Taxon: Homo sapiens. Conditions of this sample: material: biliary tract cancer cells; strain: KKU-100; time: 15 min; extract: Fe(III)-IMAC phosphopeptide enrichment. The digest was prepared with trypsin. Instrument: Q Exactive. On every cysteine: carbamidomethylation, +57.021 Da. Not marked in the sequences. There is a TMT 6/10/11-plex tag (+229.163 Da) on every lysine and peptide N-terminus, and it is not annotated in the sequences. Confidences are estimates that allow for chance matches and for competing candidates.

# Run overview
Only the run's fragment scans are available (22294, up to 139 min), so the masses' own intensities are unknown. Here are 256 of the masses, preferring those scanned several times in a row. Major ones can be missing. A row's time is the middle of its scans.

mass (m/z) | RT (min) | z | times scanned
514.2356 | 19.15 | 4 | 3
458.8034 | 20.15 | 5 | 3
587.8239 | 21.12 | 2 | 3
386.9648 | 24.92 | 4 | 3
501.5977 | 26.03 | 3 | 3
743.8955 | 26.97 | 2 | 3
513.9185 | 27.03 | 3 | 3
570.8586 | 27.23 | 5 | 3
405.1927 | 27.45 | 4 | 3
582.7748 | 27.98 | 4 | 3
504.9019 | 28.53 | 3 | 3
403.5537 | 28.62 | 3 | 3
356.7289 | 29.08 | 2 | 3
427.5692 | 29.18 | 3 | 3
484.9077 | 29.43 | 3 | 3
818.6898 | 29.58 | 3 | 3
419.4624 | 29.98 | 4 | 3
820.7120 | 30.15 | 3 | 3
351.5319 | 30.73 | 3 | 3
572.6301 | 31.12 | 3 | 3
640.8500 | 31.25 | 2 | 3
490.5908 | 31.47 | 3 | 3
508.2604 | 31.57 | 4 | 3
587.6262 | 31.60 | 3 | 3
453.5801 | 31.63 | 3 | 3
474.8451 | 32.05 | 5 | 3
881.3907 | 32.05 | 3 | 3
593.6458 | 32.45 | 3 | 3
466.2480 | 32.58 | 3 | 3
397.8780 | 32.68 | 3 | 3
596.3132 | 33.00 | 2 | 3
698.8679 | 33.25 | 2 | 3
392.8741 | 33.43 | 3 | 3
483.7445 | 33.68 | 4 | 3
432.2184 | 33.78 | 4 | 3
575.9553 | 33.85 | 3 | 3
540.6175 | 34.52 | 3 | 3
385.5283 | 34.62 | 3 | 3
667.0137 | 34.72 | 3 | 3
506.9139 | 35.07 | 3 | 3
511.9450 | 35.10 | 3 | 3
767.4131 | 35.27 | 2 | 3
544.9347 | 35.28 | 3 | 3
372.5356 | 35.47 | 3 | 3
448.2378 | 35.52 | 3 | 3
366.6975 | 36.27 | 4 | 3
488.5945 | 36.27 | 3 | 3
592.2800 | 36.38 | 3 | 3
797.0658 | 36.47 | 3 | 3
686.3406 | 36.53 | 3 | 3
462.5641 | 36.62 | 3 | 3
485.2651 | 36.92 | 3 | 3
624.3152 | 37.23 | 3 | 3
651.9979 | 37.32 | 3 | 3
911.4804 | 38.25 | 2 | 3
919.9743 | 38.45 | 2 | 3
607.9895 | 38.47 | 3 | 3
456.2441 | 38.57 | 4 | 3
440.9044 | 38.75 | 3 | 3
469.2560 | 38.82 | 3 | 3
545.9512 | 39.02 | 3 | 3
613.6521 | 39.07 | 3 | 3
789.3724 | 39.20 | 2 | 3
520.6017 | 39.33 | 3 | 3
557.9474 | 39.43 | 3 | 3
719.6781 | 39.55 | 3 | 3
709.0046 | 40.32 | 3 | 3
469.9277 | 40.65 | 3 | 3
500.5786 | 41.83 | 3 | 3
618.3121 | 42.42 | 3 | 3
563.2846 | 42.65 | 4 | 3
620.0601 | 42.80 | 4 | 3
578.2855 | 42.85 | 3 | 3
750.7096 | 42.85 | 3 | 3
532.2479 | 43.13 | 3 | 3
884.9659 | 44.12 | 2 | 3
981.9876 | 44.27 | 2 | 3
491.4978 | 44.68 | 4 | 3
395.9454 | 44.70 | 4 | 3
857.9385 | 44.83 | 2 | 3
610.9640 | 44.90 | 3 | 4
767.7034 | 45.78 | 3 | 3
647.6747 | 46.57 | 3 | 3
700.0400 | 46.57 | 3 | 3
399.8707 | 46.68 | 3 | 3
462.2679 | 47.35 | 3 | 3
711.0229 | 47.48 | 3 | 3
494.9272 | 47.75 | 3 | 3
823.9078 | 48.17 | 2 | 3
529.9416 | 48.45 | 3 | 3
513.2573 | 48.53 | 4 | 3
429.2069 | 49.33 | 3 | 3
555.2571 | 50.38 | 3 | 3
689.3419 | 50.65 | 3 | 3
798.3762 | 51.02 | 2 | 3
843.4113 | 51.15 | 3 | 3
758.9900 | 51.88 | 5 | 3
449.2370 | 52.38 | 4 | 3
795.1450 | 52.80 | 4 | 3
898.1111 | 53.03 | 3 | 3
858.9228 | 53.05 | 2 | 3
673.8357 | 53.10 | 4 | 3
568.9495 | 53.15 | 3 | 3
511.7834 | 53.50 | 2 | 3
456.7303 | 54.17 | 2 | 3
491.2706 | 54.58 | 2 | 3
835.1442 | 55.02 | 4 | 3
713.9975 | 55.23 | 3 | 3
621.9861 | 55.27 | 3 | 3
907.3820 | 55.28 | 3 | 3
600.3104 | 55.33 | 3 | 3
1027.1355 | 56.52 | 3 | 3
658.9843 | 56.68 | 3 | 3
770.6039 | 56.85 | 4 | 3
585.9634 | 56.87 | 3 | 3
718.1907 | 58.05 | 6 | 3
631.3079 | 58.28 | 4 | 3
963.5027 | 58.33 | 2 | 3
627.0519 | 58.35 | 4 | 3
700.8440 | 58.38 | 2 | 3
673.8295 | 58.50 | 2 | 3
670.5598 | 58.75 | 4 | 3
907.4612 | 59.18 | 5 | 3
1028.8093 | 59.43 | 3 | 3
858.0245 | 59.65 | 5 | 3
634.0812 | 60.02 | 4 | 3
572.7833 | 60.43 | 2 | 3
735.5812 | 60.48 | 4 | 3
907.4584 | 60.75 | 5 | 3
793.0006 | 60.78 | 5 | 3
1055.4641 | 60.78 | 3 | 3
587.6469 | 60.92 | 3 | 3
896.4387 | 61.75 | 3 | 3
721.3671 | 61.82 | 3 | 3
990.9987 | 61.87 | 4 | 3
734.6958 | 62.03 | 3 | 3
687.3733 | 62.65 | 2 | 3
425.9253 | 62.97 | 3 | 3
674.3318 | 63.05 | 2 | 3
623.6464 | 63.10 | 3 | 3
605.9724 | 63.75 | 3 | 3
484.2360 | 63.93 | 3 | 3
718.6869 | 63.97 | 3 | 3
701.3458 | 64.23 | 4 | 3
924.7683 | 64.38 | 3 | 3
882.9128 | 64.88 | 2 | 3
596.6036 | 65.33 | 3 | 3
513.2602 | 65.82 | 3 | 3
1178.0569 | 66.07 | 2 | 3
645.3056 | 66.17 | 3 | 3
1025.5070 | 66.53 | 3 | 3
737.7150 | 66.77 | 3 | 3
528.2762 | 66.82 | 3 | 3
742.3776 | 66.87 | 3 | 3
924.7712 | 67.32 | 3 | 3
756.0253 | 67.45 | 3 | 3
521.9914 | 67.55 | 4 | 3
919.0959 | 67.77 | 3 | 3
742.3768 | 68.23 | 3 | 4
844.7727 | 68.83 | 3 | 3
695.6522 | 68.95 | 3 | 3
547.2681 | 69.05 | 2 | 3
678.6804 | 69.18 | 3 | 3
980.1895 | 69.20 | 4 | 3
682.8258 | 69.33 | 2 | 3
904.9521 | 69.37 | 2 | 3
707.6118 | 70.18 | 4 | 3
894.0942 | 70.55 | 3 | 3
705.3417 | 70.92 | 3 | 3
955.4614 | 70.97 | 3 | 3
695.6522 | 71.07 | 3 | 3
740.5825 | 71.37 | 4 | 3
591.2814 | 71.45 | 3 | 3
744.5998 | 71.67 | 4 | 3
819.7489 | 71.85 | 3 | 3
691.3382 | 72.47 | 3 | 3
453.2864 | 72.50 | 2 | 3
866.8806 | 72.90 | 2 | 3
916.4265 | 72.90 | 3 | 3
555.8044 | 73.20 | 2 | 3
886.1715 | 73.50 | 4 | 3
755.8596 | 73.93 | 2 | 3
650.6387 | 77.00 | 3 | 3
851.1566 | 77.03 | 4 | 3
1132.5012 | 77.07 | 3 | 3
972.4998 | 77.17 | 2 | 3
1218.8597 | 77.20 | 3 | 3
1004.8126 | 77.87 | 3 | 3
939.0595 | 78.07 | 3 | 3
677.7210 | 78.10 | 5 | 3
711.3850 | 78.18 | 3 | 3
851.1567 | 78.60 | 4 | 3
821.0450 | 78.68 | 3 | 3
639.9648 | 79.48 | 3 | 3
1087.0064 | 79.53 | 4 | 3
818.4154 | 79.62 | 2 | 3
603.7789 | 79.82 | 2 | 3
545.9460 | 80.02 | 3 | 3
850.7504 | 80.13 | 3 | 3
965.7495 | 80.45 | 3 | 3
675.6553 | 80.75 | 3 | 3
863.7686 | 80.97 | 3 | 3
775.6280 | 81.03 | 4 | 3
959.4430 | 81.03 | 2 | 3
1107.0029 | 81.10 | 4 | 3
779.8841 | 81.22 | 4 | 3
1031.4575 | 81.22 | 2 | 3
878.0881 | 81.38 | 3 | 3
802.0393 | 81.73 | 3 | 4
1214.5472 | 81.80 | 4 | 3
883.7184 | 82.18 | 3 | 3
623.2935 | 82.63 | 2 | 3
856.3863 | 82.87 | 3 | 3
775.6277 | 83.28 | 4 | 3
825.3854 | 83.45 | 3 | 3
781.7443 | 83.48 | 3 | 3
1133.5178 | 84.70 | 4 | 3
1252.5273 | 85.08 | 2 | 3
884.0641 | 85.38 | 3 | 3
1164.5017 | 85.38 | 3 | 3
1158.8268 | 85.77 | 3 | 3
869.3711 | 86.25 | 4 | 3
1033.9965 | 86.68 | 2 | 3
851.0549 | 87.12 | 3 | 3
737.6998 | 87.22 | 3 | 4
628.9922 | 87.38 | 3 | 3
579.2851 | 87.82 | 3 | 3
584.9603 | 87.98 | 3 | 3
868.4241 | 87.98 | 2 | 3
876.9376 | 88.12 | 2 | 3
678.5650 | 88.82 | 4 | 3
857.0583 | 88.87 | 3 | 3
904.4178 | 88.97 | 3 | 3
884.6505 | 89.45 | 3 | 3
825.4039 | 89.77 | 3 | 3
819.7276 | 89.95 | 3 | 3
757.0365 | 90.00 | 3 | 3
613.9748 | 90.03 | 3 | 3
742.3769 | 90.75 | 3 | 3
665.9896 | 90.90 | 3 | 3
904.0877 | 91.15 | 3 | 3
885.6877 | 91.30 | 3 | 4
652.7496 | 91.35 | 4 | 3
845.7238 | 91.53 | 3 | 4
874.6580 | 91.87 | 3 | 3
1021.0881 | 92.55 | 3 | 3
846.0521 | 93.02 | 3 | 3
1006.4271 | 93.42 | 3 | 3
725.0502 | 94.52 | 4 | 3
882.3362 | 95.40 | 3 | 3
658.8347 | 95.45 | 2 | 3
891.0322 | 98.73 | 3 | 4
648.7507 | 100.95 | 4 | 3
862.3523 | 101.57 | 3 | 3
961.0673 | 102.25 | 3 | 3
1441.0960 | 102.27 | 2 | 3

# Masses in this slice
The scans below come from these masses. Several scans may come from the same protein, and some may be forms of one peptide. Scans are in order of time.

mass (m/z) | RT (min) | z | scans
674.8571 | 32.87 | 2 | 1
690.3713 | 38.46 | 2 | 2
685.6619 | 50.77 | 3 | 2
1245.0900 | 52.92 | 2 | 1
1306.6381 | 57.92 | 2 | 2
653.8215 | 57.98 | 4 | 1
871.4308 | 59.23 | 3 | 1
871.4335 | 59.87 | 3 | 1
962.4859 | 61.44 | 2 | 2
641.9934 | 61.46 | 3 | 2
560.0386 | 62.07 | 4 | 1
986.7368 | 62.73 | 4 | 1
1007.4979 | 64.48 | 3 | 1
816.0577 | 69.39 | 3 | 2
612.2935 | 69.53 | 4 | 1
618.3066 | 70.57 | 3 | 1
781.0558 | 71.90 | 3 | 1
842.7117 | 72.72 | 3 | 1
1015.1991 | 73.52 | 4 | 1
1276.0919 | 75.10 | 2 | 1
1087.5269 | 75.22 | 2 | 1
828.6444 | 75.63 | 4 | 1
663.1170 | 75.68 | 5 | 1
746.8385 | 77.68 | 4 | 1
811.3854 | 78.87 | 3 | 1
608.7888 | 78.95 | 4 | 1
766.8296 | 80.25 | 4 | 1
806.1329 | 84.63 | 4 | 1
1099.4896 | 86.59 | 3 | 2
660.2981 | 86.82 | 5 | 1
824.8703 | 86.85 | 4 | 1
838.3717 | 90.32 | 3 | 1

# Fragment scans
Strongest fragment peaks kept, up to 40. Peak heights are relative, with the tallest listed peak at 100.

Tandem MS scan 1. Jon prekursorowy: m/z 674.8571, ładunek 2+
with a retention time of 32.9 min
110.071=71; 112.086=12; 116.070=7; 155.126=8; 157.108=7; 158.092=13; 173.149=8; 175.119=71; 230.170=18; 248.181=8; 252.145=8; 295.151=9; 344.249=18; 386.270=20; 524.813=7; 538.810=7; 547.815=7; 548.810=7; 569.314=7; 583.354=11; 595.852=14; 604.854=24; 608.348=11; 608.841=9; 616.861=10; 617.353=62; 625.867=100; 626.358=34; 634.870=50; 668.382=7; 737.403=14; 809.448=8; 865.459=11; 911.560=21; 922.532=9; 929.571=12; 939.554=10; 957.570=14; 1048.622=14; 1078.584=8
Sequences that fit:
* RQS(ph)VSGLHR 99%
Source protein: Leucine-rich repeat-containing protein 47 (LRRC47, Q8N1G4)
What each peak is: 110.071 imm(H), 112.086 imm(R-NH3), 157.108 y1-H2O, 158.092 y1-NH3, 175.119 y1, 230.170 whole tag, 295.151 y2-NH3, 386.270 b1, 538.810 b8-H3PO4^2, 569.314 y5, 583.354 b3-H3PO4, 625.867 precursor-H3PO4^2, 668.382 y6, 737.403 y7-H3PO4, 865.459 y8-H3PO4, 939.554 b7-H3PO4

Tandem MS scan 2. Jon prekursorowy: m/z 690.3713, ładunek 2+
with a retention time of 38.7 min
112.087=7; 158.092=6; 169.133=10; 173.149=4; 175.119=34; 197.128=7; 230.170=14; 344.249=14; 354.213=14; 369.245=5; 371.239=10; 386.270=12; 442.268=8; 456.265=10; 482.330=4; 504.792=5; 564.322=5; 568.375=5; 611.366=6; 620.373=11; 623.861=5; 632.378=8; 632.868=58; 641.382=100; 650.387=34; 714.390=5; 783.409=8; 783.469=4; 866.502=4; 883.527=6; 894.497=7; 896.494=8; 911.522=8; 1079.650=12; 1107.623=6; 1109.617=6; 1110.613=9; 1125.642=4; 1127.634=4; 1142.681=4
Sequences that fit:
* RIS(ph)QSQPVR 90%
* RISQS(ph)QPVR 5%
The fragments leave the site open.
Source protein: E3 ubiquitin-protein ligase UBR5 (UBR5, O95071)
What each peak is for the leading candidate: 112.087 imm(R-NH3), 158.092 y1-NH3, 169.133 internal PV-CO, 175.119 y1, 197.128 internal PV, 230.170 whole tag, 354.213 y3-NH3, 371.239 y3, 386.270 b1, 456.265 b6-H3PO4^2, 482.330 b2-NH3, 504.792 b7-H3PO4^2, 568.375 b3-H3PO4, 641.382 precursor-H3PO4^2, 714.390 y6, 783.409 y7-H3PO4, 783.469 b5-H3PO4, 896.494 y8-H3PO4, 911.522 b6-H3PO4

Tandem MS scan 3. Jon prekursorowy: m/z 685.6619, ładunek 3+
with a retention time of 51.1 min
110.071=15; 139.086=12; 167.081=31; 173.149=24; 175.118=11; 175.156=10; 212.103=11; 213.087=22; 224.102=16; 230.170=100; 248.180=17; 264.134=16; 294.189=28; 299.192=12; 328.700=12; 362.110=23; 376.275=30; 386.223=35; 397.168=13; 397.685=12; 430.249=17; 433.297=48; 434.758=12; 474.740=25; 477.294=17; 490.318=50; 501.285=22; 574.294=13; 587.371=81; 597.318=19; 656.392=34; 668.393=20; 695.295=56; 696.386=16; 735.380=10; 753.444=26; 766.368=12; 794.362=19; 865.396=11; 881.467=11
Sequences that fit:
* S(ph)SPNVANQPPS(ph)PGGK 55%
* SS(ph)PNVANQPPS(ph)PGGK 45%
The fragments leave the site open.
Source protein: Afadin (AFDN, P55196)
What each peak is for the leading candidate: 212.103 internal PN, 230.170 whole tag, 294.189 y4^2, 328.700 y5-H3PO4^2, 362.110 internal PPS(ph), 376.275 y1, 386.223 b2-H3PO4, 397.168 b1, 433.297 y2, 474.740 y7^2, 490.318 y3, 587.371 y4, 597.318 b4-H3PO4, 656.392 y5-H3PO4, 695.295 b4, 696.386 b5-H3PO4, 753.444 y6-H3PO4, 766.368 a5, 794.362 b5, 865.396 b6, 881.467 b7-H3PO4

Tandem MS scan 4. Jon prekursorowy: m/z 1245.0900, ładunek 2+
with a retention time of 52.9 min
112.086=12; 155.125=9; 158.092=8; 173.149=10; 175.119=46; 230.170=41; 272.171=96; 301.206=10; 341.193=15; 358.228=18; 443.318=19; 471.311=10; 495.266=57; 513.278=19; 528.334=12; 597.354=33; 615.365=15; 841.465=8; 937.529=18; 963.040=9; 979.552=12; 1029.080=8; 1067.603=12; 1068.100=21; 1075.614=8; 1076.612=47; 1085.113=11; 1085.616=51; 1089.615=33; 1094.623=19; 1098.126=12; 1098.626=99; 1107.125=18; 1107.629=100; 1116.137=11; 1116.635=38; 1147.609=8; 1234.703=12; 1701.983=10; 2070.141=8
Sequences that fit:
* AGLGSPERPPKT(ph)S(ph)PGS(ph)PR 80%
* AGLGS(ph)PERPPKTS(ph)PGS(ph)PR 10%
The fragments leave the site open.
Source protein: Coiled-coil domain-containing protein 86 (CCDC86, Q9H6F5)
What each peak is for the leading candidate: 112.086 imm(R-NH3), 158.092 y1-NH3, 175.119 y1, 230.170 whole tag, 272.171 y2, 301.206 b1, 341.193 y3-H3PO4, 358.228 b2, 443.318 a3, 471.311 b3, 495.266 y5-H3PO4, 528.334 b4, 597.354 b5-H2O, 615.365 b5, 841.465 b7, 979.552 b8-H2O

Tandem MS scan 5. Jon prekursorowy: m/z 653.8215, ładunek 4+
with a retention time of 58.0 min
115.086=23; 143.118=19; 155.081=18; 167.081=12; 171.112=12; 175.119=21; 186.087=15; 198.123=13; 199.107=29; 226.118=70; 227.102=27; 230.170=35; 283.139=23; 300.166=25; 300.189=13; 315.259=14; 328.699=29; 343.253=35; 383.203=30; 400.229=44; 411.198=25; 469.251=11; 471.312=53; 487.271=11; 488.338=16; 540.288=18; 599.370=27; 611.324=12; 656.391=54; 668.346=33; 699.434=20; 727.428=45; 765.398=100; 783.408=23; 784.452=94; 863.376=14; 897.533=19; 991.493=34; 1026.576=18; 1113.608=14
Sequences that fit:
* LQQGAGLESPQGQPEPGAAS(ph)PQR 99%
Source protein: Coiled-coil domain-containing protein 86 (CCDC86, Q9H6F5)
What each peak is: 143.118 internal GL-CO, 155.081 internal PG, 171.112 internal GL, 175.119 y1, 186.087 internal QG, 198.123 internal PQ-CO, 199.107 internal PE-CO, 226.118 internal PQ, 227.102 internal PE, 230.170 whole tag, 283.139 internal PQG, 315.259 a1, 343.253 b1, 383.203 y3-NH3, 400.229 y3, 411.198 internal PQGQ, 469.251 y4-H3PO4, 471.312 b2, 540.288 y5-H3PO4, 599.370 b3, 611.324 y6-H3PO4, 656.391 b4, 668.346 y7-H3PO4, 699.434 a5, 727.428 b5, 765.398 y8-H3PO4, 784.452 b6, 863.376 y8, 897.533 b7, 991.493 y10-H3PO4, 1026.576 b8, 1113.608 b9

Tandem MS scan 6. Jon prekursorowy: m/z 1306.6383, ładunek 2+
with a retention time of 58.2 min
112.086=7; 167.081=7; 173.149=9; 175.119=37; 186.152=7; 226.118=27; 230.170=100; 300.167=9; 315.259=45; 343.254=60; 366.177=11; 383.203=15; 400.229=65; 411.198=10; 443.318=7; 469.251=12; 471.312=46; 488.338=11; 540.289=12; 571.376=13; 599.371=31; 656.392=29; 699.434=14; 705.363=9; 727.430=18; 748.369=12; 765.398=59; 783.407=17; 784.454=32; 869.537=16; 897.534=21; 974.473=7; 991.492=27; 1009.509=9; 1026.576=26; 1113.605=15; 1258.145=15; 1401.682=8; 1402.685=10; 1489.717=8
Same neutral mass as scan 5, in a different charge state and at about the same time. Recurring here: that scan's b4, b5, b6, b7, b8, b9, y1 and y3.
Sequences that fit:
* LQQGAGLESPQGQPEPGAAS(ph)PQR 99%
Source protein: Coiled-coil domain-containing protein 86 (CCDC86, Q9H6F5)
What each peak is: 112.086 imm(R-NH3), 175.119 y1, 226.118 internal PQ, 230.170 whole tag, 315.259 a1, 343.254 b1, 383.203 y3-NH3, 400.229 y3, 411.198 internal PQGQ, 443.318 a2, 469.251 y4-H3PO4, 471.312 b2, 540.289 y5-H3PO4, 571.376 a3, 599.371 b3, 656.392 b4, 699.434 a5, 727.430 b5, 765.398 y8-H3PO4, 784.454 b6, 869.537 a7, 897.534 b7, 991.492 y10-H3PO4, 1026.576 b8, 1113.605 b9, 1401.682 y14-H3PO4, 1402.685 y14-H3PO4 iso1

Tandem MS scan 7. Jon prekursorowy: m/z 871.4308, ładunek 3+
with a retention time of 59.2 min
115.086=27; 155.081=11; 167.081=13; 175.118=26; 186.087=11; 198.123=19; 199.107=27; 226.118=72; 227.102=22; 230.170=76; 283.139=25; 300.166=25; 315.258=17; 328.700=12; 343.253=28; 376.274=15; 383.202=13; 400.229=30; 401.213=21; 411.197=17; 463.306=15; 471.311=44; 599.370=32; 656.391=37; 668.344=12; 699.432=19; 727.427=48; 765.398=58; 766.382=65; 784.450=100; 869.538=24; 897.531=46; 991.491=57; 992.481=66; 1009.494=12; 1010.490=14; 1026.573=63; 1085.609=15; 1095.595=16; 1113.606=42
Same neutral mass as scan 6, at another charge. Recurring here: scan 6's b4, b5, b6, b7, b8, b9, y1 and y3.
Sequences that fit:
* LQQGAGLESPQGQPEPGAAS(ph)PQR 99%
Source protein: Coiled-coil domain-containing protein 86 (CCDC86, Q9H6F5)
What each peak is: 155.081 internal PG, 175.118 y1, 186.087 internal QG, 198.123 internal PQ-CO, 199.107 internal PE-CO, 226.118 internal PQ, 227.102 internal PE, 230.170 whole tag, 283.139 internal PQG, 315.258 a1, 343.253 b1, 383.202 y3-NH3, 400.229 y3, 411.197 internal PQGQ, 471.311 b2, 599.370 b3, 656.391 b4, 668.344 y7-H3PO4, 699.432 a5, 727.427 b5, 765.398 y8-H3PO4, 784.450 b6, 869.538 a7, 897.531 b7, 991.491 y10-H3PO4, 1026.573 b8, 1085.609 a9, 1095.595 b9-H2O, 1113.606 b9

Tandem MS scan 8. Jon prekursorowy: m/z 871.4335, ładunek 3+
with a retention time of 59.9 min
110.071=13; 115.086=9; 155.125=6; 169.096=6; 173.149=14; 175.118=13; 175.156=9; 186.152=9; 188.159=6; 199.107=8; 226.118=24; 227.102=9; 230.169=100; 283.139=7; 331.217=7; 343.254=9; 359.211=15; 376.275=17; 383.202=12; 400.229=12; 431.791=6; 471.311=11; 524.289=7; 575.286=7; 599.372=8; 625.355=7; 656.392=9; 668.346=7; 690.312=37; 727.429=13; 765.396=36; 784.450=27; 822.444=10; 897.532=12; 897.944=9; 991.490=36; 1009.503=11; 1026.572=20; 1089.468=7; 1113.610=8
The same precursor as scan 7. Shared peaks include that scan's b4, b5, b6, b7, b8, b9, y1 and y3.
Sequences that fit:
* LQQGAGLESPQGQPEPGAAS(ph)PQR 90%
Source protein: Coiled-coil domain-containing protein 86 (CCDC86, Q9H6F5)
What each peak is: 175.118 y1, 199.107 internal PE-CO, 226.118 internal PQ, 227.102 internal PE, 230.169 whole tag, 283.139 internal PQG, 343.254 b1, 383.202 y3-NH3, 400.229 y3, 471.311 b2, 599.372 b3, 656.392 b4, 668.346 y7-H3PO4, 727.429 b5, 765.396 y8-H3PO4, 784.450 b6, 897.532 b7, 991.490 y10-H3PO4, 1026.572 b8, 1089.468 y10, 1113.610 b9

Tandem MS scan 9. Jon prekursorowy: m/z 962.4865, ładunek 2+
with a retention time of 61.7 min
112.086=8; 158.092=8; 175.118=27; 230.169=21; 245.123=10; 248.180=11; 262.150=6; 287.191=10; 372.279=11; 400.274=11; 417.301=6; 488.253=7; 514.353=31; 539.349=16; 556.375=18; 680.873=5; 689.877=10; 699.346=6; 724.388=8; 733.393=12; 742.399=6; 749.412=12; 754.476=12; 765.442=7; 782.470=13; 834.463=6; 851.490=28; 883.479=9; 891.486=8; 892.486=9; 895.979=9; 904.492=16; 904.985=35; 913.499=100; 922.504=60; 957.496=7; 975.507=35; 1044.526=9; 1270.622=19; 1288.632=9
Sequences that fit:
* GLRPES(ph)PESLTSVSR 99%
Source protein: Coiled-coil domain-containing protein 86 (CCDC86, Q9H6F5)
What each peak is: 112.086 imm(R-NH3), 158.092 y1-NH3, 175.118 y1, 230.169 whole tag, 245.123 y2-NH3, 262.150 y2, 287.191 b1, 372.279 a2, 400.274 b2, 488.253 y9^2, 539.349 b3-NH3, 556.375 b3, 689.877 b11-H3PO4^2, 733.393 b12-H3PO4^2, 749.412 y7, 754.476 a5, 765.442 b5-NH3, 782.470 b5, 851.490 b6-H3PO4, 913.499 precursor-H3PO4^2, 957.496 y9-H2O, 975.507 y9, 1044.526 y10-H3PO4, 1270.622 y12-H3PO4

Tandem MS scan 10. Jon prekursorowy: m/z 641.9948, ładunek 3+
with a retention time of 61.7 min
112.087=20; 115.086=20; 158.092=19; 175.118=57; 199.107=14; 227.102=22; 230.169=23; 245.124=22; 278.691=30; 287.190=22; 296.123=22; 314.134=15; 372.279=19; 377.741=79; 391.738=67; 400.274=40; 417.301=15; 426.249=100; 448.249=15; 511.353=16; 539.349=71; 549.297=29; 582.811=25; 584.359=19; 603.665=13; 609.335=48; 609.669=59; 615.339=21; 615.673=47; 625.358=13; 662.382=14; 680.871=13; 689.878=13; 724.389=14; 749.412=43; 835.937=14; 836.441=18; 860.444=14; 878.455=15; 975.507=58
Same neutral mass as scan 9, in a different charge state and at about the same time. Recurring here: scan 9's b1, b2, y1, y7 and y9.
Sequences that fit:
* GLRPES(ph)PESLTSVSR 99%
Source protein: Coiled-coil domain-containing protein 86 (CCDC86, Q9H6F5)
What each peak is: 112.087 imm(R-NH3), 158.092 y1-NH3, 175.118 y1, 199.107 internal PE-CO, 227.102 internal PE, 230.169 whole tag, 245.124 y2-NH3, 278.691 b3^2, 287.190 b1, 296.123 internal PES-H2O, 314.134 internal PES, 372.279 a2, 391.738 b5^2, 400.274 b2, 426.249 b6-H3PO4^2, 448.249 y4, 539.349 b3-NH3, 549.297 y5, 582.811 b9-H3PO4^2, 609.335 precursor-H3PO4^3, 609.669 precursor-H3PO4^3 iso1, 662.382 y6, 689.878 b11-H3PO4^2, 749.412 y7, 860.444 y8-H2O, 878.455 y8, 975.507 y9

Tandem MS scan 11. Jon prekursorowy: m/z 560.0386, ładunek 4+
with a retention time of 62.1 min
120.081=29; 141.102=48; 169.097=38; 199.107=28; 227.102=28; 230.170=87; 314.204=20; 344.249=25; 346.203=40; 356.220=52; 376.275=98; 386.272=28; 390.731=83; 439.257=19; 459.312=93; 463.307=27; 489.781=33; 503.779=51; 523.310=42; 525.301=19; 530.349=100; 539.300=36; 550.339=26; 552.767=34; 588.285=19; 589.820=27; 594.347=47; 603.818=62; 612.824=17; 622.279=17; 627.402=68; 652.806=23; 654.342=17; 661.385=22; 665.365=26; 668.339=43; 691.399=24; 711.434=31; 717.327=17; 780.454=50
Sequences that fit:
* RPLDS(ph)PEAEELPAM(ox)K 99%
Source protein: Transcription initiation factor TFIID subunit 3 (TAF3, Q5VWG9)
What each peak is: 141.102 internal PA-CO, 169.097 internal PA, 199.107 internal PE-CO, 227.102 internal PE, 230.170 whole tag, 314.204 y4-CH4SO^2, 346.203 y4^2, 356.220 b4^2, 376.275 y1, 386.272 b1, 390.731 b5-H3PO4^2, 439.257 b6-H3PO4^2, 459.312 y2-CH4SO, 503.779 b7-H3PO4^2, 523.310 y2, 530.349 y3-CH4SO, 539.300 b8-H3PO4^2, 552.767 b7^2, 588.285 b8^2, 594.347 y3, 603.818 b9-H3PO4^2, 627.402 y4-CH4SO, 652.806 b9^2, 668.339 b10-H3PO4^2, 691.399 y4, 711.434 b4, 717.327 b10^2, 780.454 b5-H3PO4

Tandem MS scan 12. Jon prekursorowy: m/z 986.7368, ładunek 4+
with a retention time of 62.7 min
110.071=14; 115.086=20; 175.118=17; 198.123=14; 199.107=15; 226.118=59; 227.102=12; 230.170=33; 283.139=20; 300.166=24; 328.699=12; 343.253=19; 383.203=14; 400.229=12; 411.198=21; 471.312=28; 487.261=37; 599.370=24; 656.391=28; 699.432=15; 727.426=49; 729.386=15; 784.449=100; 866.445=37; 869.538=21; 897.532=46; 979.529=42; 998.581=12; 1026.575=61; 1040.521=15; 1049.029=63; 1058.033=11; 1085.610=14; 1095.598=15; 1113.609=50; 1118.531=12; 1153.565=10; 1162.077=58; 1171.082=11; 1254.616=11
Relative to scan 8, this peptide measures about 1331.64 Da heavier. Recurring here: scan 8's b4, b5, b6, b7, b8, b9, y1 and y3.
Sequences that fit:
* LQQGAGLESPQGQPEPGAAS(ph)PQRQQDLHLESPQR 98%
Source protein: Coiled-coil domain-containing protein 86 (CCDC86, Q9H6F5)
What each peak is: 110.071 imm(H), 175.118 y1, 198.123 internal PQ-CO, 199.107 internal PE-CO, 226.118 internal PQ, 227.102 internal PE, 230.170 whole tag, 283.139 internal PQG, 343.253 b1, 383.203 y3-NH3, 400.229 y3, 411.198 internal PQGQ, 471.312 b2, 487.261 y4, 599.370 b3, 656.391 b4, 699.432 a5, 727.426 b5, 729.386 y6, 784.449 b6, 866.445 y7, 869.538 a7, 897.532 b7, 979.529 y8, 998.581 a8, 1026.575 b8, 1049.029 y19-H3PO4^2, 1085.610 a9, 1095.598 b9-H2O, 1113.609 b9, 1162.077 y21-H3PO4^2, 1254.616 y23-H3PO4^2

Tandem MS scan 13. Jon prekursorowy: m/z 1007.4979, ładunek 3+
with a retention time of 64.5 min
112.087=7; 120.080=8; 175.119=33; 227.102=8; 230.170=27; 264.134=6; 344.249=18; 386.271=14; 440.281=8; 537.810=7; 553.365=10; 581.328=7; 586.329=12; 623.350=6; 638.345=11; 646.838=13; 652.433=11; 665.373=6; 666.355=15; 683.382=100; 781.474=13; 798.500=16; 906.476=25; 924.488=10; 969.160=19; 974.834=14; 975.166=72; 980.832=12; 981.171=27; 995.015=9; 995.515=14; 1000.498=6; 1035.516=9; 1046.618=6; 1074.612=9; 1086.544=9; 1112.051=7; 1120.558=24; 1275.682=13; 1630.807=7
Sequences that fit:
* RALVEFESNPEETREPGS(ph)PPSVQR 85%
Source protein: Coiled-coil domain-containing protein 86 (CCDC86, Q9H6F5)
What each peak is: 112.087 imm(R-NH3), 120.080 imm(F), 175.119 y1, 227.102 internal PE, 230.170 whole tag, 386.271 b1, 440.281 b2-NH3, 537.810 b7^2, 553.365 b3-NH3, 581.328 b8^2, 586.329 y5, 638.345 b9^2, 646.838 y12-H3PO4^2, 652.433 b4-NH3, 665.373 y6-H2O, 666.355 y6-NH3, 683.382 y6, 781.474 b5-NH3, 798.500 b5, 906.476 y9-H3PO4, 974.834 precursor-H3PO4^3, 1000.498 b15-NH3^2, 1035.516 y10-H3PO4, 1046.618 a7, 1074.612 b7, 1120.558 b18-H3PO4^2, 1275.682 b9

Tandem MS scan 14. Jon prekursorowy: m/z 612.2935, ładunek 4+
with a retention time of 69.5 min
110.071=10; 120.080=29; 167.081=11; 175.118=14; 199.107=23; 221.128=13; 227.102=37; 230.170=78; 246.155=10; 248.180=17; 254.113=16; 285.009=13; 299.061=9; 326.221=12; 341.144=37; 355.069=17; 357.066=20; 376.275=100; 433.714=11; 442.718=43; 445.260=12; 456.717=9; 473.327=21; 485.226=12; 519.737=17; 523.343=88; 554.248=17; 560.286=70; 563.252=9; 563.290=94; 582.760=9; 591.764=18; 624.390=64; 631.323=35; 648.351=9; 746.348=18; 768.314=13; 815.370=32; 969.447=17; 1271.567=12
Sequences that fit:
* SQDADS(ph)PGSSGAPENLTFK 99%
Source protein: Afadin (AFDN, P55196)
What each peak is: 120.080 imm(F), 199.107 internal PE-CO, 227.102 internal PE, 230.170 whole tag, 341.144 internal PEN, 376.275 y1, 445.260 b2, 523.343 y2, 560.286 b3, 624.390 y3, 631.323 b4, 746.348 b5, 815.370 b6-H3PO4, 969.447 b8-H3PO4, 1271.567 b12-H3PO4

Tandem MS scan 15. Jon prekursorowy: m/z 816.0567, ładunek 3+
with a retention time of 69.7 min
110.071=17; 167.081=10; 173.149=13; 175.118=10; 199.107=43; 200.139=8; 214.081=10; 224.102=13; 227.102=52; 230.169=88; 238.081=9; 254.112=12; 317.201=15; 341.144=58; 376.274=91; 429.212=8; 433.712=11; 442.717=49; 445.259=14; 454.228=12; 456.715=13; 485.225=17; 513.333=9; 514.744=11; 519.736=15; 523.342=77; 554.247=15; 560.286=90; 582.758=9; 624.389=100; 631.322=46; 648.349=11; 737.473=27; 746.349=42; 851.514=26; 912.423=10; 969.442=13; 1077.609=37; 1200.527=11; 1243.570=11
The same neutral mass as scan 14, at another charge and at about the same time. Recurring here: that scan's b2, b3, b4, b5, y1, y2 and y3.
Sequences that fit:
* SQDADS(ph)PGSSGAPENLTFK 99%
Source protein: Afadin (AFDN, P55196)
What each peak is: 199.107 internal PE-CO, 227.102 internal PE, 230.169 whole tag, 317.201 b1, 341.144 internal PEN, 376.274 y1, 445.259 b2, 454.228 internal PENL, 523.342 y2, 560.286 b3, 624.389 y3, 631.322 b4, 737.473 y4, 746.349 b5, 851.514 y5, 912.423 b7-H3PO4, 969.442 b8-H3PO4, 1077.609 y7, 1200.527 b11-H3PO4

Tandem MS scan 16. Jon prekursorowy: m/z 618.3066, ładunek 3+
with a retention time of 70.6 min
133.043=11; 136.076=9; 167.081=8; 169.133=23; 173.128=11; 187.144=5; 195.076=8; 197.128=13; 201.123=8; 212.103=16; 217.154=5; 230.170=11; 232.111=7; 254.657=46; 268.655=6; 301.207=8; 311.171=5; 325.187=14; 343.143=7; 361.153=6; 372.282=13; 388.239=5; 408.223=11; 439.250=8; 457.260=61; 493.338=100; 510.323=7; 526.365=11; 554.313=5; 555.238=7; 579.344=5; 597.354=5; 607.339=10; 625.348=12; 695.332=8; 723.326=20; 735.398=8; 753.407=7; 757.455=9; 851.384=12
Sequences that fit:
* ASS(ph)PAQCVTPVQTVV 98%
Source protein: Phosphatidylinositol-3,5-bisphosphate 3-phosphatase MTMR2 (MTMR2, Q13614)
What each peak is: 133.043 imm(C(cam)), 217.154 y2, 230.170 whole tag, 301.207 b1, 325.187 internal PVQ, 343.143 internal CVT-H2O, 361.153 internal CVT, 388.239 b2, 457.260 b3-H3PO4, 554.313 b4-H3PO4, 555.238 b3, 625.348 b5-H3PO4, 695.332 a5, 723.326 b5, 753.407 b6-H3PO4, 851.384 b6

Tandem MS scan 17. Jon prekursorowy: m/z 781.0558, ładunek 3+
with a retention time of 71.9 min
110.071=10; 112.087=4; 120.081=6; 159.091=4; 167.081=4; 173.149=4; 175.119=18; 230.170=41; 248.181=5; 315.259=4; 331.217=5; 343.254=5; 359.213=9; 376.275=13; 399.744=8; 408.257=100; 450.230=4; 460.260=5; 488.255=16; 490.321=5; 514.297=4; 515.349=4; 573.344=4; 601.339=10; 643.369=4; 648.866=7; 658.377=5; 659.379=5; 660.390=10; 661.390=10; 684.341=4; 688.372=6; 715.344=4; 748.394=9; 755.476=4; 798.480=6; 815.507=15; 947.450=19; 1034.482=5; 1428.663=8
Sequences that fit:
* EELSSGDSLS(ph)PDPWKR 98%
Source protein: Afadin (AFDN, P55196)
What each peak is: 112.087 imm(R-NH3), 159.091 imm(W), 175.119 y1, 230.170 whole tag, 331.217 a1, 359.213 b1, 399.744 y4-NH3^2, 408.257 y4^2, 460.260 a2, 488.255 b2, 514.297 y6^2, 515.349 y2-NH3, 573.344 a3, 601.339 b3, 648.866 y9-H3PO4^2, 688.372 b4, 748.394 precursor-H3PO4^3, 798.480 y4-NH3, 815.507 y4, 947.450 b7, 1034.482 b8, 1428.663 b12-H3PO4

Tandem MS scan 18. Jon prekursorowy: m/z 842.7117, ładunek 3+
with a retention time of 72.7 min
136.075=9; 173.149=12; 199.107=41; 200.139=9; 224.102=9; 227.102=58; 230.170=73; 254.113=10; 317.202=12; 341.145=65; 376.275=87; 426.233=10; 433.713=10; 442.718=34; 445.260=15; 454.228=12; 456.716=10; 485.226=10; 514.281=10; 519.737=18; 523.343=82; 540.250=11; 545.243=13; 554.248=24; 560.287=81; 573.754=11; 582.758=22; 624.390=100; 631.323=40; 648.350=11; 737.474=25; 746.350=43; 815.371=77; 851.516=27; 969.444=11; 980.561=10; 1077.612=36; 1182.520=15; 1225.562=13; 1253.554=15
Relative to scan 15, this peptide measures about 79.96 Da heavier. Shared peaks include that scan's b4, b5, y1, y2, y3, y4, y5 and y7.
Sequences that fit:
* SQDADS(ph)PGSS(ph)GAPENLTFK 55%
* SQDADS(ph)PGS(ph)SGAPENLTFK 45%
The fragments leave the site open.
Source protein: Afadin (AFDN, P55196)
What each peak is for the leading candidate: 199.107 internal PE-CO, 227.102 internal PE, 230.170 whole tag, 317.202 b1, 341.145 internal PEN, 376.275 y1, 445.260 b2, 454.228 internal PENL, 523.343 y2, 560.287 b3, 624.390 y3, 631.323 b4, 737.474 y4, 746.350 b5, 815.371 b6-H3PO4, 851.516 y5, 969.444 b8-H3PO4, 980.561 y6, 1077.612 y7

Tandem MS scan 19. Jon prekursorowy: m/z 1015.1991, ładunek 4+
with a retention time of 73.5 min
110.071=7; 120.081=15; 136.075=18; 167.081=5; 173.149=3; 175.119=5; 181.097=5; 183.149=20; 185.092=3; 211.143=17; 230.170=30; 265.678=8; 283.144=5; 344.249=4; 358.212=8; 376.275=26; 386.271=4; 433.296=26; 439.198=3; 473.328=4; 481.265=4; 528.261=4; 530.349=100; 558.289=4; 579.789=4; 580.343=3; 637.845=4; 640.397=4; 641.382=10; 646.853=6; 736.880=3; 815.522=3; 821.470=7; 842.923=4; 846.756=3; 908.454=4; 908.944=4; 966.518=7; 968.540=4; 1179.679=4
Sequences that fit:
* RHGSSRS(ph)VVDM(ox)DLDDT(ph)DDGDDNAPLFYQPGK picked at isotope +1 20%
* RHGSS(ph)RSVVDM(ox)DLDDT(ph)DDGDDNAPLFYQPGK picked at isotope +1 20%
* RHGS(ph)SRSVVDM(ox)DLDDT(ph)DDGDDNAPLFYQPGK picked at isotope +1 20%
* RHGS(ph)S(ph)RSVVDM(ox)DLDDTDDGDDNAPLFYQPGK picked at isotope +1 10%
The fragments leave the site open.
Source protein: E3 ubiquitin-protein ligase UBR5 (UBR5, O95071), if the peptide is right
What each peak is for the leading candidate: 110.071 imm(H), 120.081 imm(F), 136.075 imm(Y), 183.149 internal PL-CO, 211.143 internal PL, 230.170 whole tag, 265.678 y3^2, 358.212 internal PLF, 376.275 y1, 386.271 b1, 433.296 y2, 439.198 internal FYQ, 530.349 y3, 579.789 b8-H2O^2, 640.397 y4-H2O, 641.382 y4-NH3, 646.853 b10-H3PO4^2, 821.470 y5, 968.540 y6

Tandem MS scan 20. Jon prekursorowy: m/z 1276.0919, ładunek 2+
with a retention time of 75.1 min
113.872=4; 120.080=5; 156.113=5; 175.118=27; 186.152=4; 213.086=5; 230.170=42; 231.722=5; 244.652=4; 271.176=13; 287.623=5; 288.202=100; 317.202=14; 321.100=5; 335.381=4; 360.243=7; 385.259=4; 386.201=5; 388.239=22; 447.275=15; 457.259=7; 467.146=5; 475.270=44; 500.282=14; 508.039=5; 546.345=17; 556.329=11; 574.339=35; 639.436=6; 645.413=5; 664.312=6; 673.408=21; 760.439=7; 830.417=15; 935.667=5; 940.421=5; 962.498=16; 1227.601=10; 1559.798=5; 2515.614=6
Sequences that fit:
* SASVVSSDSISTSADNFS(ph)PDLR 98%
Source protein: Phosphatidylinositol-3,5-bisphosphate 3-phosphatase MTMR2 (MTMR2, Q13614)
What each peak is: 120.080 imm(F), 175.118 y1, 213.086 internal PD, 230.170 whole tag, 271.176 y2-NH3, 288.202 y2, 317.202 b1, 360.243 a2, 386.201 y3-NH3, 388.239 b2, 447.275 a3, 457.259 b3-H2O, 475.270 b3, 500.282 y4, 546.345 a4, 556.329 b4-H2O, 574.339 b4, 645.413 a5, 673.408 b5, 760.439 b6, 830.417 y7-H3PO4, 962.498 b8

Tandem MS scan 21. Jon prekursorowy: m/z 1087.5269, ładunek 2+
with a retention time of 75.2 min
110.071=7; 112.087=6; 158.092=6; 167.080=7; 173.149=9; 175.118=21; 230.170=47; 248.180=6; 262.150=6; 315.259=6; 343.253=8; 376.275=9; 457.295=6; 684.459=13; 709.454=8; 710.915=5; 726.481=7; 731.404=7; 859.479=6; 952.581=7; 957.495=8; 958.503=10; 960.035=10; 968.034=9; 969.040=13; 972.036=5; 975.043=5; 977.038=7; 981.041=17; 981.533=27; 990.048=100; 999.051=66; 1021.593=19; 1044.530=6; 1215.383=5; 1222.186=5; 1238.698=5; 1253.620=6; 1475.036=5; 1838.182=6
Sequences that fit:
* LGGLRPES(ph)PESLTS(ph)VSR 40%
* LGGLRPES(ph)PESLT(ph)SVSR 25%
* LGGLRPES(ph)PES(ph)LTSVSR 25%
* LGGLRPES(ph)PESLTSVS(ph)R 5%
The fragments leave the site open.
Source protein: Coiled-coil domain-containing protein 86 (CCDC86, Q9H6F5)
What each peak is for the leading candidate: 112.087 imm(R-NH3), 158.092 y1-NH3, 175.118 y1, 230.170 whole tag, 262.150 y2, 315.259 a1, 343.253 b1, 457.295 b3, 709.454 b5-NH3, 726.481 b5, 731.404 y7-H3PO4, 952.581 b7, 957.495 y9-H3PO4, 1021.593 b8-H3PO4

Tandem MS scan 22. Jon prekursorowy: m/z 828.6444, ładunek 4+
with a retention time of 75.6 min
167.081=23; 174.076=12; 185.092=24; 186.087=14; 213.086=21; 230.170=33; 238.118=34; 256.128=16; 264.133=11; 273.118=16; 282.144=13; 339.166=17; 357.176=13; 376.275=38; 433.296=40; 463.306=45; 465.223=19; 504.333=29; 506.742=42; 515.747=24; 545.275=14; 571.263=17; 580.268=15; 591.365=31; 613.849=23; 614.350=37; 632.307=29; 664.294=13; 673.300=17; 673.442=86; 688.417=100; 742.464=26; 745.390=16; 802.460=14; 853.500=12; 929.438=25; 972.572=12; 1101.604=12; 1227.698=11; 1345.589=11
Sequences that fit:
* EEGSLS(ph)DTEADAVSGQLPDPTTNPSAGK 85%
Source protein: Leucine-rich repeat-containing protein 47 (LRRC47, Q8N1G4)
What each peak is: 230.170 whole tag, 238.118 internal PSA-H2O, 256.128 internal PSA, 273.118 internal SGQ, 357.176 internal ADAV, 376.275 y1, 433.296 y2, 504.333 y3, 545.275 b3, 591.365 y4, 632.307 b4, 688.417 y5, 745.390 b5, 802.460 y6, 929.438 b7-H3PO4, 1101.604 y9, 1345.589 b11-H3PO4

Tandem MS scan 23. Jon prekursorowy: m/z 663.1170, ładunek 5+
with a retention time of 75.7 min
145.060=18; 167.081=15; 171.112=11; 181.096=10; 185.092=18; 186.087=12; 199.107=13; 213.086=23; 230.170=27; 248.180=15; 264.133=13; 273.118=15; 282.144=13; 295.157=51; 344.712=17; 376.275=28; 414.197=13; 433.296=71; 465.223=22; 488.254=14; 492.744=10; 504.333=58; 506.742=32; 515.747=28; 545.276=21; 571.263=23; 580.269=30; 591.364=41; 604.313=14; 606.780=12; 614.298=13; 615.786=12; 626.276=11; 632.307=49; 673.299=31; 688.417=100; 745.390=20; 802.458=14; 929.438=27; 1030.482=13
Same neutral mass as scan 22, at another charge and at about the same time. The peaks in common include scan 22's b4, b5, y1, y2, y3, y4, y5 and y6.
Sequences that fit:
* EEGSLS(ph)DTEADAVSGQLPDPTTNPSAGK 85%
Source protein: Leucine-rich repeat-containing protein 47 (LRRC47, Q8N1G4)
What each peak is: 145.060 internal GS, 167.081 internal PS-H2O, 171.112 internal AV, 181.096 internal PT-H2O, 185.092 internal PS, 186.087 internal GQ, 199.107 internal PT, 213.086 internal PD, 230.170 whole tag, 273.118 internal SGQ, 344.712 y5^2, 376.275 y1, 414.197 internal PTTN, 433.296 y2, 488.254 b2, 504.333 y3, 545.276 b3, 591.364 y4, 604.313 a4, 614.298 b4-H2O, 626.276 internal PDPTTN, 632.307 b4, 688.417 y5, 745.390 b5, 802.458 y6, 929.438 b7-H3PO4, 1030.482 b8-H3PO4

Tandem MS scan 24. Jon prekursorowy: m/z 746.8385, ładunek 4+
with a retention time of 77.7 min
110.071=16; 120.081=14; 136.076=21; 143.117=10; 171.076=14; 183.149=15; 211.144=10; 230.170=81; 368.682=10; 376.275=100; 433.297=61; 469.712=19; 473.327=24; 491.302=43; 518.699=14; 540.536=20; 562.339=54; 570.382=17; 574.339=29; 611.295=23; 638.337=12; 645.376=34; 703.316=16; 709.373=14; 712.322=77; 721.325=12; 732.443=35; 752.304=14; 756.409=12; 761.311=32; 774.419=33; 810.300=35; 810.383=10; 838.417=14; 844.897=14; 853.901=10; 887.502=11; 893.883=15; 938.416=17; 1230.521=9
Sequences that fit:
* AS(ph)SARHS(ph)SEDSDITSLIEAM(ox)DK 10%
* AS(ph)SARHSS(ph)EDSDITSLIEAM(ox)DK 10%
* ASSARHS(ph)S(ph)EDSDITSLIEAM(ox)DK 10%
* ASS(ph)ARHS(ph)SEDSDITSLIEAM(ox)DK 10%
The fragments leave the site open.
Source protein: Transmembrane protein 131 (TMEM131, Q92545), if the peptide is right
What each peak is for the leading candidate: 110.071 imm(H), 230.170 whole tag, 376.275 y1, 491.302 y2, 540.536 b12^3, 574.339 y3-CH4SO, 638.337 y3, 645.376 y4-CH4SO, 709.373 y4, 761.311 b12-H3PO4^2, 774.419 y5-CH4SO, 810.300 b12^2, 838.417 y5, 887.502 y6-CH4SO

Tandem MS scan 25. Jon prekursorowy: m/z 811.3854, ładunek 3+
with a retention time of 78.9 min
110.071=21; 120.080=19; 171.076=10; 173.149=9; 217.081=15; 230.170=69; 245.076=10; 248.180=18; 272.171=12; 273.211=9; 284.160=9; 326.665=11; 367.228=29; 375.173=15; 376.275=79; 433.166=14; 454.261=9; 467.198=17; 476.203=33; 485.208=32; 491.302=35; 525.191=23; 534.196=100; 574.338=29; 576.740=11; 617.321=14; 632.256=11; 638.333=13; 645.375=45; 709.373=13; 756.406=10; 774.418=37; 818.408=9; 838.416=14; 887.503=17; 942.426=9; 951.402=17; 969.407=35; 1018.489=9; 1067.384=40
Sequences that fit:
* HSS(ph)EDSDITSLIEAM(ox)DK 95%
* HS(ph)SEDSDITSLIEAM(ox)DK 5%
The fragments leave the site open.
Source protein: Transmembrane protein 131 (TMEM131, Q92545)
What each peak is for the leading candidate: 110.071 imm(H), 217.081 internal ED-CO, 230.170 whole tag, 245.076 internal ED, 326.665 b4-H3PO4^2, 367.228 b1, 376.275 y1, 433.166 b5^2, 454.261 b2, 485.208 b7-H3PO4^2, 491.302 y2, 525.191 b7-H2O^2, 534.196 b7^2, 574.338 y3-CH4SO, 632.256 b9-H2O^2, 638.333 y3, 645.375 y4-CH4SO, 709.373 y4, 774.418 y5-CH4SO, 838.416 y5, 887.503 y6-CH4SO, 969.407 b7-H3PO4, 1067.384 b7

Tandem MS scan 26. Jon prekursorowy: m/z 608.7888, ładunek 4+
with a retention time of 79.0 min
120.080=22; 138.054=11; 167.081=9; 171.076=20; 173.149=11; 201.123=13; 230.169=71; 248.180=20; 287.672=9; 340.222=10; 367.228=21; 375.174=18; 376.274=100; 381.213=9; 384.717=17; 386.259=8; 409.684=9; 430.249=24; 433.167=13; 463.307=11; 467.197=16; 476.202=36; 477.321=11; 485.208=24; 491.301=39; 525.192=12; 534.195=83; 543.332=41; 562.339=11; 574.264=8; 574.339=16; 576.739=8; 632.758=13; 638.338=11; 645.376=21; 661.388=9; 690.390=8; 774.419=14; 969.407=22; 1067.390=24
Sequences that fit:
* HSS(ph)EDSDITSLIEAM(ox)DK 50%
* HS(ph)SEDSDITSLIEAM(ox)DK 35%
The fragments leave the site open.
Source protein: Transmembrane protein 131 (TMEM131, Q92545)
What each peak is for the leading candidate: 201.123 internal SL, 230.169 whole tag, 367.228 b1, 376.274 y1, 433.167 b5^2, 485.208 b7-H3PO4^2, 491.301 y2, 525.192 b7-H2O^2, 534.195 b7^2, 574.339 y3-CH4SO, 638.338 y3, 645.376 y4-CH4SO, 774.419 y5-CH4SO, 969.407 b7-H3PO4, 1067.390 b7

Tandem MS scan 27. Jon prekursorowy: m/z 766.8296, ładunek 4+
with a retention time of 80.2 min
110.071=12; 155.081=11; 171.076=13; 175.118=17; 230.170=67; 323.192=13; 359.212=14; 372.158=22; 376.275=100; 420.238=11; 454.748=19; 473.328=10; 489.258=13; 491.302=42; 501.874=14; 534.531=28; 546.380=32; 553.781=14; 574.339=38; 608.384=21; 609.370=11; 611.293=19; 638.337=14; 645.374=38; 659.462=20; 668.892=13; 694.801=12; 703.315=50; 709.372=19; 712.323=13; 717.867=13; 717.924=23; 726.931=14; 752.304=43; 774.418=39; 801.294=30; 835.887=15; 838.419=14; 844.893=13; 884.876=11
Sequences that fit:
* ASSARHS(ph)S(ph)EDS(ph)DITSLIEAM(ox)DK 45%
* AS(ph)SARHSS(ph)EDS(ph)DITSLIEAM(ox)DK 10%
* ASS(ph)ARHSS(ph)EDS(ph)DITSLIEAM(ox)DK 5%
The fragments leave the site open.
Source protein: Transmembrane protein 131 (TMEM131, Q92545), if the peptide is right
What each peak is for the leading candidate: 110.071 imm(H), 230.170 whole tag, 376.275 y1, 420.238 b6^2, 454.748 b7-H3PO4^2, 491.302 y2, 574.339 y3-CH4SO, 638.337 y3, 645.374 y4-CH4SO, 709.372 y4, 774.418 y5-CH4SO, 801.294 b12-H3PO4^2, 838.419 y5

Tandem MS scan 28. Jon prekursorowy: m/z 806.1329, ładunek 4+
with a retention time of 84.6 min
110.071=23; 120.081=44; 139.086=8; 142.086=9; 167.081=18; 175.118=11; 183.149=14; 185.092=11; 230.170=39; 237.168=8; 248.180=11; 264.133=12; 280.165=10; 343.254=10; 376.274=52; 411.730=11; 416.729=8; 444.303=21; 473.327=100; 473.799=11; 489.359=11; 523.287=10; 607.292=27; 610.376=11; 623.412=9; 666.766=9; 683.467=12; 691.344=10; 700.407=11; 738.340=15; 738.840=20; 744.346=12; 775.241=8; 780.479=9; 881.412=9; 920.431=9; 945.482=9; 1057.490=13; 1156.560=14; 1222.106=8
Sequences that fit:
* DFDHHDS(ph)PALEVFTEQPPS(ph)PLPK 85%
Source protein: Transmembrane protein 131 (TMEM131, Q92545)
What each peak is: 110.071 imm(H), 120.081 imm(F), 230.170 whole tag, 237.168 y2^2, 376.274 y1, 416.729 y5-H2O^2, 473.327 y2, 473.799 y7-H3PO4^2, 607.292 b3, 683.467 y4, 738.340 b11-H3PO4^2, 738.840 b11-H3PO4^2 iso1, 744.346 b4, 881.412 b5

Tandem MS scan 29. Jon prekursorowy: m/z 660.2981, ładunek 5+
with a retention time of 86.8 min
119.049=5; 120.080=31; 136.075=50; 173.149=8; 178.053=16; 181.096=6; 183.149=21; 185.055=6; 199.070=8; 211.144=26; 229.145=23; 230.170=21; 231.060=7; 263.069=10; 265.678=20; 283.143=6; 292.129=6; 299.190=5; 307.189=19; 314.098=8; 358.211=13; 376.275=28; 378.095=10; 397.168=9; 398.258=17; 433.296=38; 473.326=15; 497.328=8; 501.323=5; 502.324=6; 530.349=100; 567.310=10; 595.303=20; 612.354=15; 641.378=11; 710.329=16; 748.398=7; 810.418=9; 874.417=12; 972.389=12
Sequences that fit:
* S(ph)VVDM(ox)DLDDTDDGDDNAPLFYQPGK picked at isotope +1 80%
* S(ph)VVDM(ox)DLDDTDDGDDN(deam)APLFYQPGK 10%
The 1 Da shift has two readings: isotope or deamidation.
Source protein: E3 ubiquitin-protein ligase UBR5 (UBR5, O95071)
What each peak is for the leading candidate: 120.080 imm(F), 136.075 imm(Y), 183.149 internal PL-CO, 211.144 internal PL, 230.170 whole tag, 231.060 internal DD, 263.069 internal DM(ox), 265.678 y3^2, 292.129 internal YQ, 358.211 internal PLF, 376.275 y1, 378.095 internal DM(ox)D, 397.168 b1, 398.258 b2-H3PO4, 433.296 y2, 497.328 b3-H3PO4, 530.349 y3, 567.310 a3, 595.303 b3, 612.354 b4-H3PO4, 641.378 y4-NH3, 710.329 b4, 874.417 b6-H3PO4, 972.389 b6

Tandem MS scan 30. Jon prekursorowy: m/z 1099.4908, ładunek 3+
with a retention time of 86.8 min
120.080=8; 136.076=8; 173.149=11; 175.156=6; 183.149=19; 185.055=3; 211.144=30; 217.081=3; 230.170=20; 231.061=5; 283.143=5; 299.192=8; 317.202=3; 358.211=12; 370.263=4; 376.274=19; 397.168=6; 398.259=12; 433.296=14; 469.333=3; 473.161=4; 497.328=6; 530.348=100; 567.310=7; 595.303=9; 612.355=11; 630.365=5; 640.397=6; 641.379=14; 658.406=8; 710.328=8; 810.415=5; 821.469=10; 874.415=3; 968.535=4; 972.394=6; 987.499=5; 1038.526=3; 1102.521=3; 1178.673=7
Sequences that fit:
* S(ph)VVDM(ox)DLDDTDDGDDNAPLFYQPGK 99%
Source protein: E3 ubiquitin-protein ligase UBR5 (UBR5, O95071)
What each peak is: 120.080 imm(F), 136.076 imm(Y), 183.149 internal PL-CO, 211.144 internal PL, 217.081 internal DT, 230.170 whole tag, 231.061 internal DD, 358.211 internal PLF, 376.274 y1, 397.168 b1, 398.259 b2-H3PO4, 433.296 y2, 497.328 b3-H3PO4, 530.348 y3, 567.310 a3, 595.303 b3, 612.355 b4-H3PO4, 640.397 y4-H2O, 641.379 y4-NH3, 658.406 y4, 710.328 b4, 821.469 y5, 874.415 b6-H3PO4, 968.535 y6, 972.394 b6, 987.499 b7-H3PO4, 1102.521 b8-H3PO4, 1178.673 y8

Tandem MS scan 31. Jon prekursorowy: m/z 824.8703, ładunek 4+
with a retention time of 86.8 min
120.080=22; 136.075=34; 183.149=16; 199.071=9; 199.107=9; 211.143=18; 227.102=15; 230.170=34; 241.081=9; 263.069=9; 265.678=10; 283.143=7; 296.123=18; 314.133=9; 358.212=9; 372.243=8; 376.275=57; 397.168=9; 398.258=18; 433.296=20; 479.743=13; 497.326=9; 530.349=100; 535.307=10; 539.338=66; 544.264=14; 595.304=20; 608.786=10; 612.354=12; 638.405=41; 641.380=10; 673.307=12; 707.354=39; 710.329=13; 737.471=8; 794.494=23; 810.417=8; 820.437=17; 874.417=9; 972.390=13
The same neutral mass as scan 30, in a different charge state and at about the same time. The peaks in common include scan 30's b1, b3, b4, b6, y1, y2 and y3.
Sequences that fit:
* S(ph)VVDM(ox)DLDDTDDGDDNAPLFYQPGK 90%
Source protein: E3 ubiquitin-protein ligase UBR5 (UBR5, O95071)
What each peak is: 120.080 imm(F), 136.075 imm(Y), 183.149 internal PL-CO, 211.143 internal PL, 230.170 whole tag, 263.069 internal DM(ox), 265.678 y3^2, 358.212 internal PLF, 376.275 y1, 397.168 b1, 398.258 b2-H3PO4, 433.296 y2, 497.326 b3-H3PO4, 530.349 y3, 595.304 b3, 612.354 b4-H3PO4, 641.380 y4-NH3, 710.329 b4, 874.417 b6-H3PO4, 972.390 b6

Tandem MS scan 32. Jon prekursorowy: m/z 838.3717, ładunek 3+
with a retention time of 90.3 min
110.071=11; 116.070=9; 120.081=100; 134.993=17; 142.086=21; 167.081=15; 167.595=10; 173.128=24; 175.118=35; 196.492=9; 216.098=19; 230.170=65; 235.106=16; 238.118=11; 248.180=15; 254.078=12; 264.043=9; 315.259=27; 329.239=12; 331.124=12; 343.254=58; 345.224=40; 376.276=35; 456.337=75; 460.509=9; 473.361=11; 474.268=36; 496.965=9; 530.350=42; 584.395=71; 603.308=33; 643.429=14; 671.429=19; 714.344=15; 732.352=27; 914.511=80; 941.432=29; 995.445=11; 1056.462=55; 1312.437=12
Sequences that fit:
* ILQSQDFSLDS(ph)S(ph)AEEEGLR 45%
* ILQSQDFS(ph)LDS(ph)SAEEEGLR 30%
* ILQSQDFS(ph)LDSS(ph)AEEEGLR 20%
The fragments leave the site open.
Source protein: EEIG family member 2 (EEIG2, Q5T8I3)
What each peak is for the leading candidate: 120.081 imm(F), 175.118 y1, 216.098 internal QS, 230.170 whole tag, 235.106 internal FS, 315.259 a1, 331.124 internal SQD, 343.254 b1, 345.224 y3, 456.337 b2, 474.268 y4, 584.395 b3, 603.308 y5, 643.429 a4, 671.429 b4, 714.344 y6-H2O, 732.352 y6, 914.511 b6

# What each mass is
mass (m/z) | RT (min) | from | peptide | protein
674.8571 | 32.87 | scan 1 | RQS(ph)VSGLHR | LRRC47
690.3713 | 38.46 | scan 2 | RIS(ph)QSQPVR (site uncertain) | UBR5
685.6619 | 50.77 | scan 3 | S(ph)SPNVANQPPS(ph)PGGK (site uncertain) | AFDN
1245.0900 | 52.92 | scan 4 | AGLGSPERPPKT(ph)S(ph)PGS(ph)PR (site uncertain) | CCDC86
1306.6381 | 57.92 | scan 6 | LQQGAGLESPQGQPEPGAAS(ph)PQR | CCDC86
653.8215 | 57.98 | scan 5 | LQQGAGLESPQGQPEPGAAS(ph)PQR | CCDC86
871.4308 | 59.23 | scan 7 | LQQGAGLESPQGQPEPGAAS(ph)PQR | CCDC86
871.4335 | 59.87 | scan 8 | LQQGAGLESPQGQPEPGAAS(ph)PQR | CCDC86
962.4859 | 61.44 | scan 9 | GLRPES(ph)PESLTSVSR | CCDC86
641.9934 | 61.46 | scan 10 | GLRPES(ph)PESLTSVSR | CCDC86
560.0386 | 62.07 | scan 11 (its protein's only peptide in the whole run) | RPLDS(ph)PEAEELPAM(ox)K | TAF3 (rests on one peptide)
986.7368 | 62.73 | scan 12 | LQQGAGLESPQGQPEPGAAS(ph)PQRQQDLHLESPQR | CCDC86
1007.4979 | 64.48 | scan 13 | RALVEFESNPEETREPGS(ph)PPSVQR | CCDC86
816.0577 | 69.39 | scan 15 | SQDADS(ph)PGSSGAPENLTFK | AFDN
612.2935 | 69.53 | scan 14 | SQDADS(ph)PGSSGAPENLTFK | AFDN
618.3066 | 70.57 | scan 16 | ASS(ph)PAQCVTPVQTVV | MTMR2
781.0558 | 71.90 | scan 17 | EELSSGDSLS(ph)PDPWKR | AFDN
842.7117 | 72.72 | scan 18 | SQDADS(ph)PGSS(ph)GAPENLTFK (site uncertain) | AFDN
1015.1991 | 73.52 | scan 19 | RHGSSRS(ph)VVDM(ox)DLDDT(ph)DDGDDNAPLFYQPGK picked at isotope +1 (only a guess) | UBR5, if the peptide is right
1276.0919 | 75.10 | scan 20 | SASVVSSDSISTSADNFS(ph)PDLR | MTMR2
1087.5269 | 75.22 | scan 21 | LGGLRPES(ph)PESLTS(ph)VSR (site uncertain) | CCDC86
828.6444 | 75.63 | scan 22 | EEGSLS(ph)DTEADAVSGQLPDPTTNPSAGK | LRRC47
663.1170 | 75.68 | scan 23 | EEGSLS(ph)DTEADAVSGQLPDPTTNPSAGK | LRRC47
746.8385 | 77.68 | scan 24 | AS(ph)SARHS(ph)SEDSDITSLIEAM(ox)DK (only a guess) | TMEM131, if the peptide is right
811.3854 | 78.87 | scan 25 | HSS(ph)EDSDITSLIEAM(ox)DK (site uncertain) | TMEM131
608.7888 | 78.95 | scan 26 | HSS(ph)EDSDITSLIEAM(ox)DK (site uncertain) | TMEM131
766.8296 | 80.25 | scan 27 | ASSARHS(ph)S(ph)EDS(ph)DITSLIEAM(ox)DK (only a guess) | TMEM131, if the peptide is right
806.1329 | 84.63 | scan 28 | DFDHHDS(ph)PALEVFTEQPPS(ph)PLPK | TMEM131
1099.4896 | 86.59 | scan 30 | S(ph)VVDM(ox)DLDDTDDGDDNAPLFYQPGK | UBR5
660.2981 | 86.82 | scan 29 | S(ph)VVDM(ox)DLDDTDDGDDNAPLFYQPGK picked at isotope +1 (uncertain) | UBR5
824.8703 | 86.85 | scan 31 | S(ph)VVDM(ox)DLDDTDDGDDNAPLFYQPGK | UBR5
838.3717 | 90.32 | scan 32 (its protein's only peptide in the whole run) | ILQSQDFSLDS(ph)S(ph)AEEEGLR (site uncertain) | EEIG2 (rests on one peptide)

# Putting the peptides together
- Scans 1, 22 and 23: 2 peptides of Leucine-rich repeat-containing protein 47 (LRRC47, Q8N1G4). These scans cover residues 429-437 and 515-542 of its 583 residues.
- Scans 2, 29, 30 and 31: 2 peptides of E3 ubiquitin-protein ligase UBR5 (UBR5, O95071). These scans cover residues 1547-1555 and 2486-2510 of its 2799 residues. Scan 19 may belong here too.
- Scans 3, 14, 15, 17 and 18: 3 peptides of Afadin (AFDN, P55196). These scans cover residues 1172-1186, 1503-1518 and 1774-1792 of its 1824 residues.
- Scans 4, 5, 6, 7, 8, 9, 10, 12, 13 and 21: 6 peptides of Coiled-coil domain-containing protein 86 (CCDC86, Q9H6F5). These scans cover residues 11-27 and 30-105 of its 360 residues.
- Scans 16 and 20: 2 peptides of Phosphatidylinositol-3,5-bisphosphate 3-phosphatase MTMR2 (MTMR2, Q13614). These scans cover residues 41-62 and 629-643 of its 643 residues.
- Scans 25, 26 and 28: 2 peptides of Transmembrane protein 131 (TMEM131, Q92545). These scans cover residues 1340-1379 of its 1883 residues. Scans 24 and 27 may belong here too.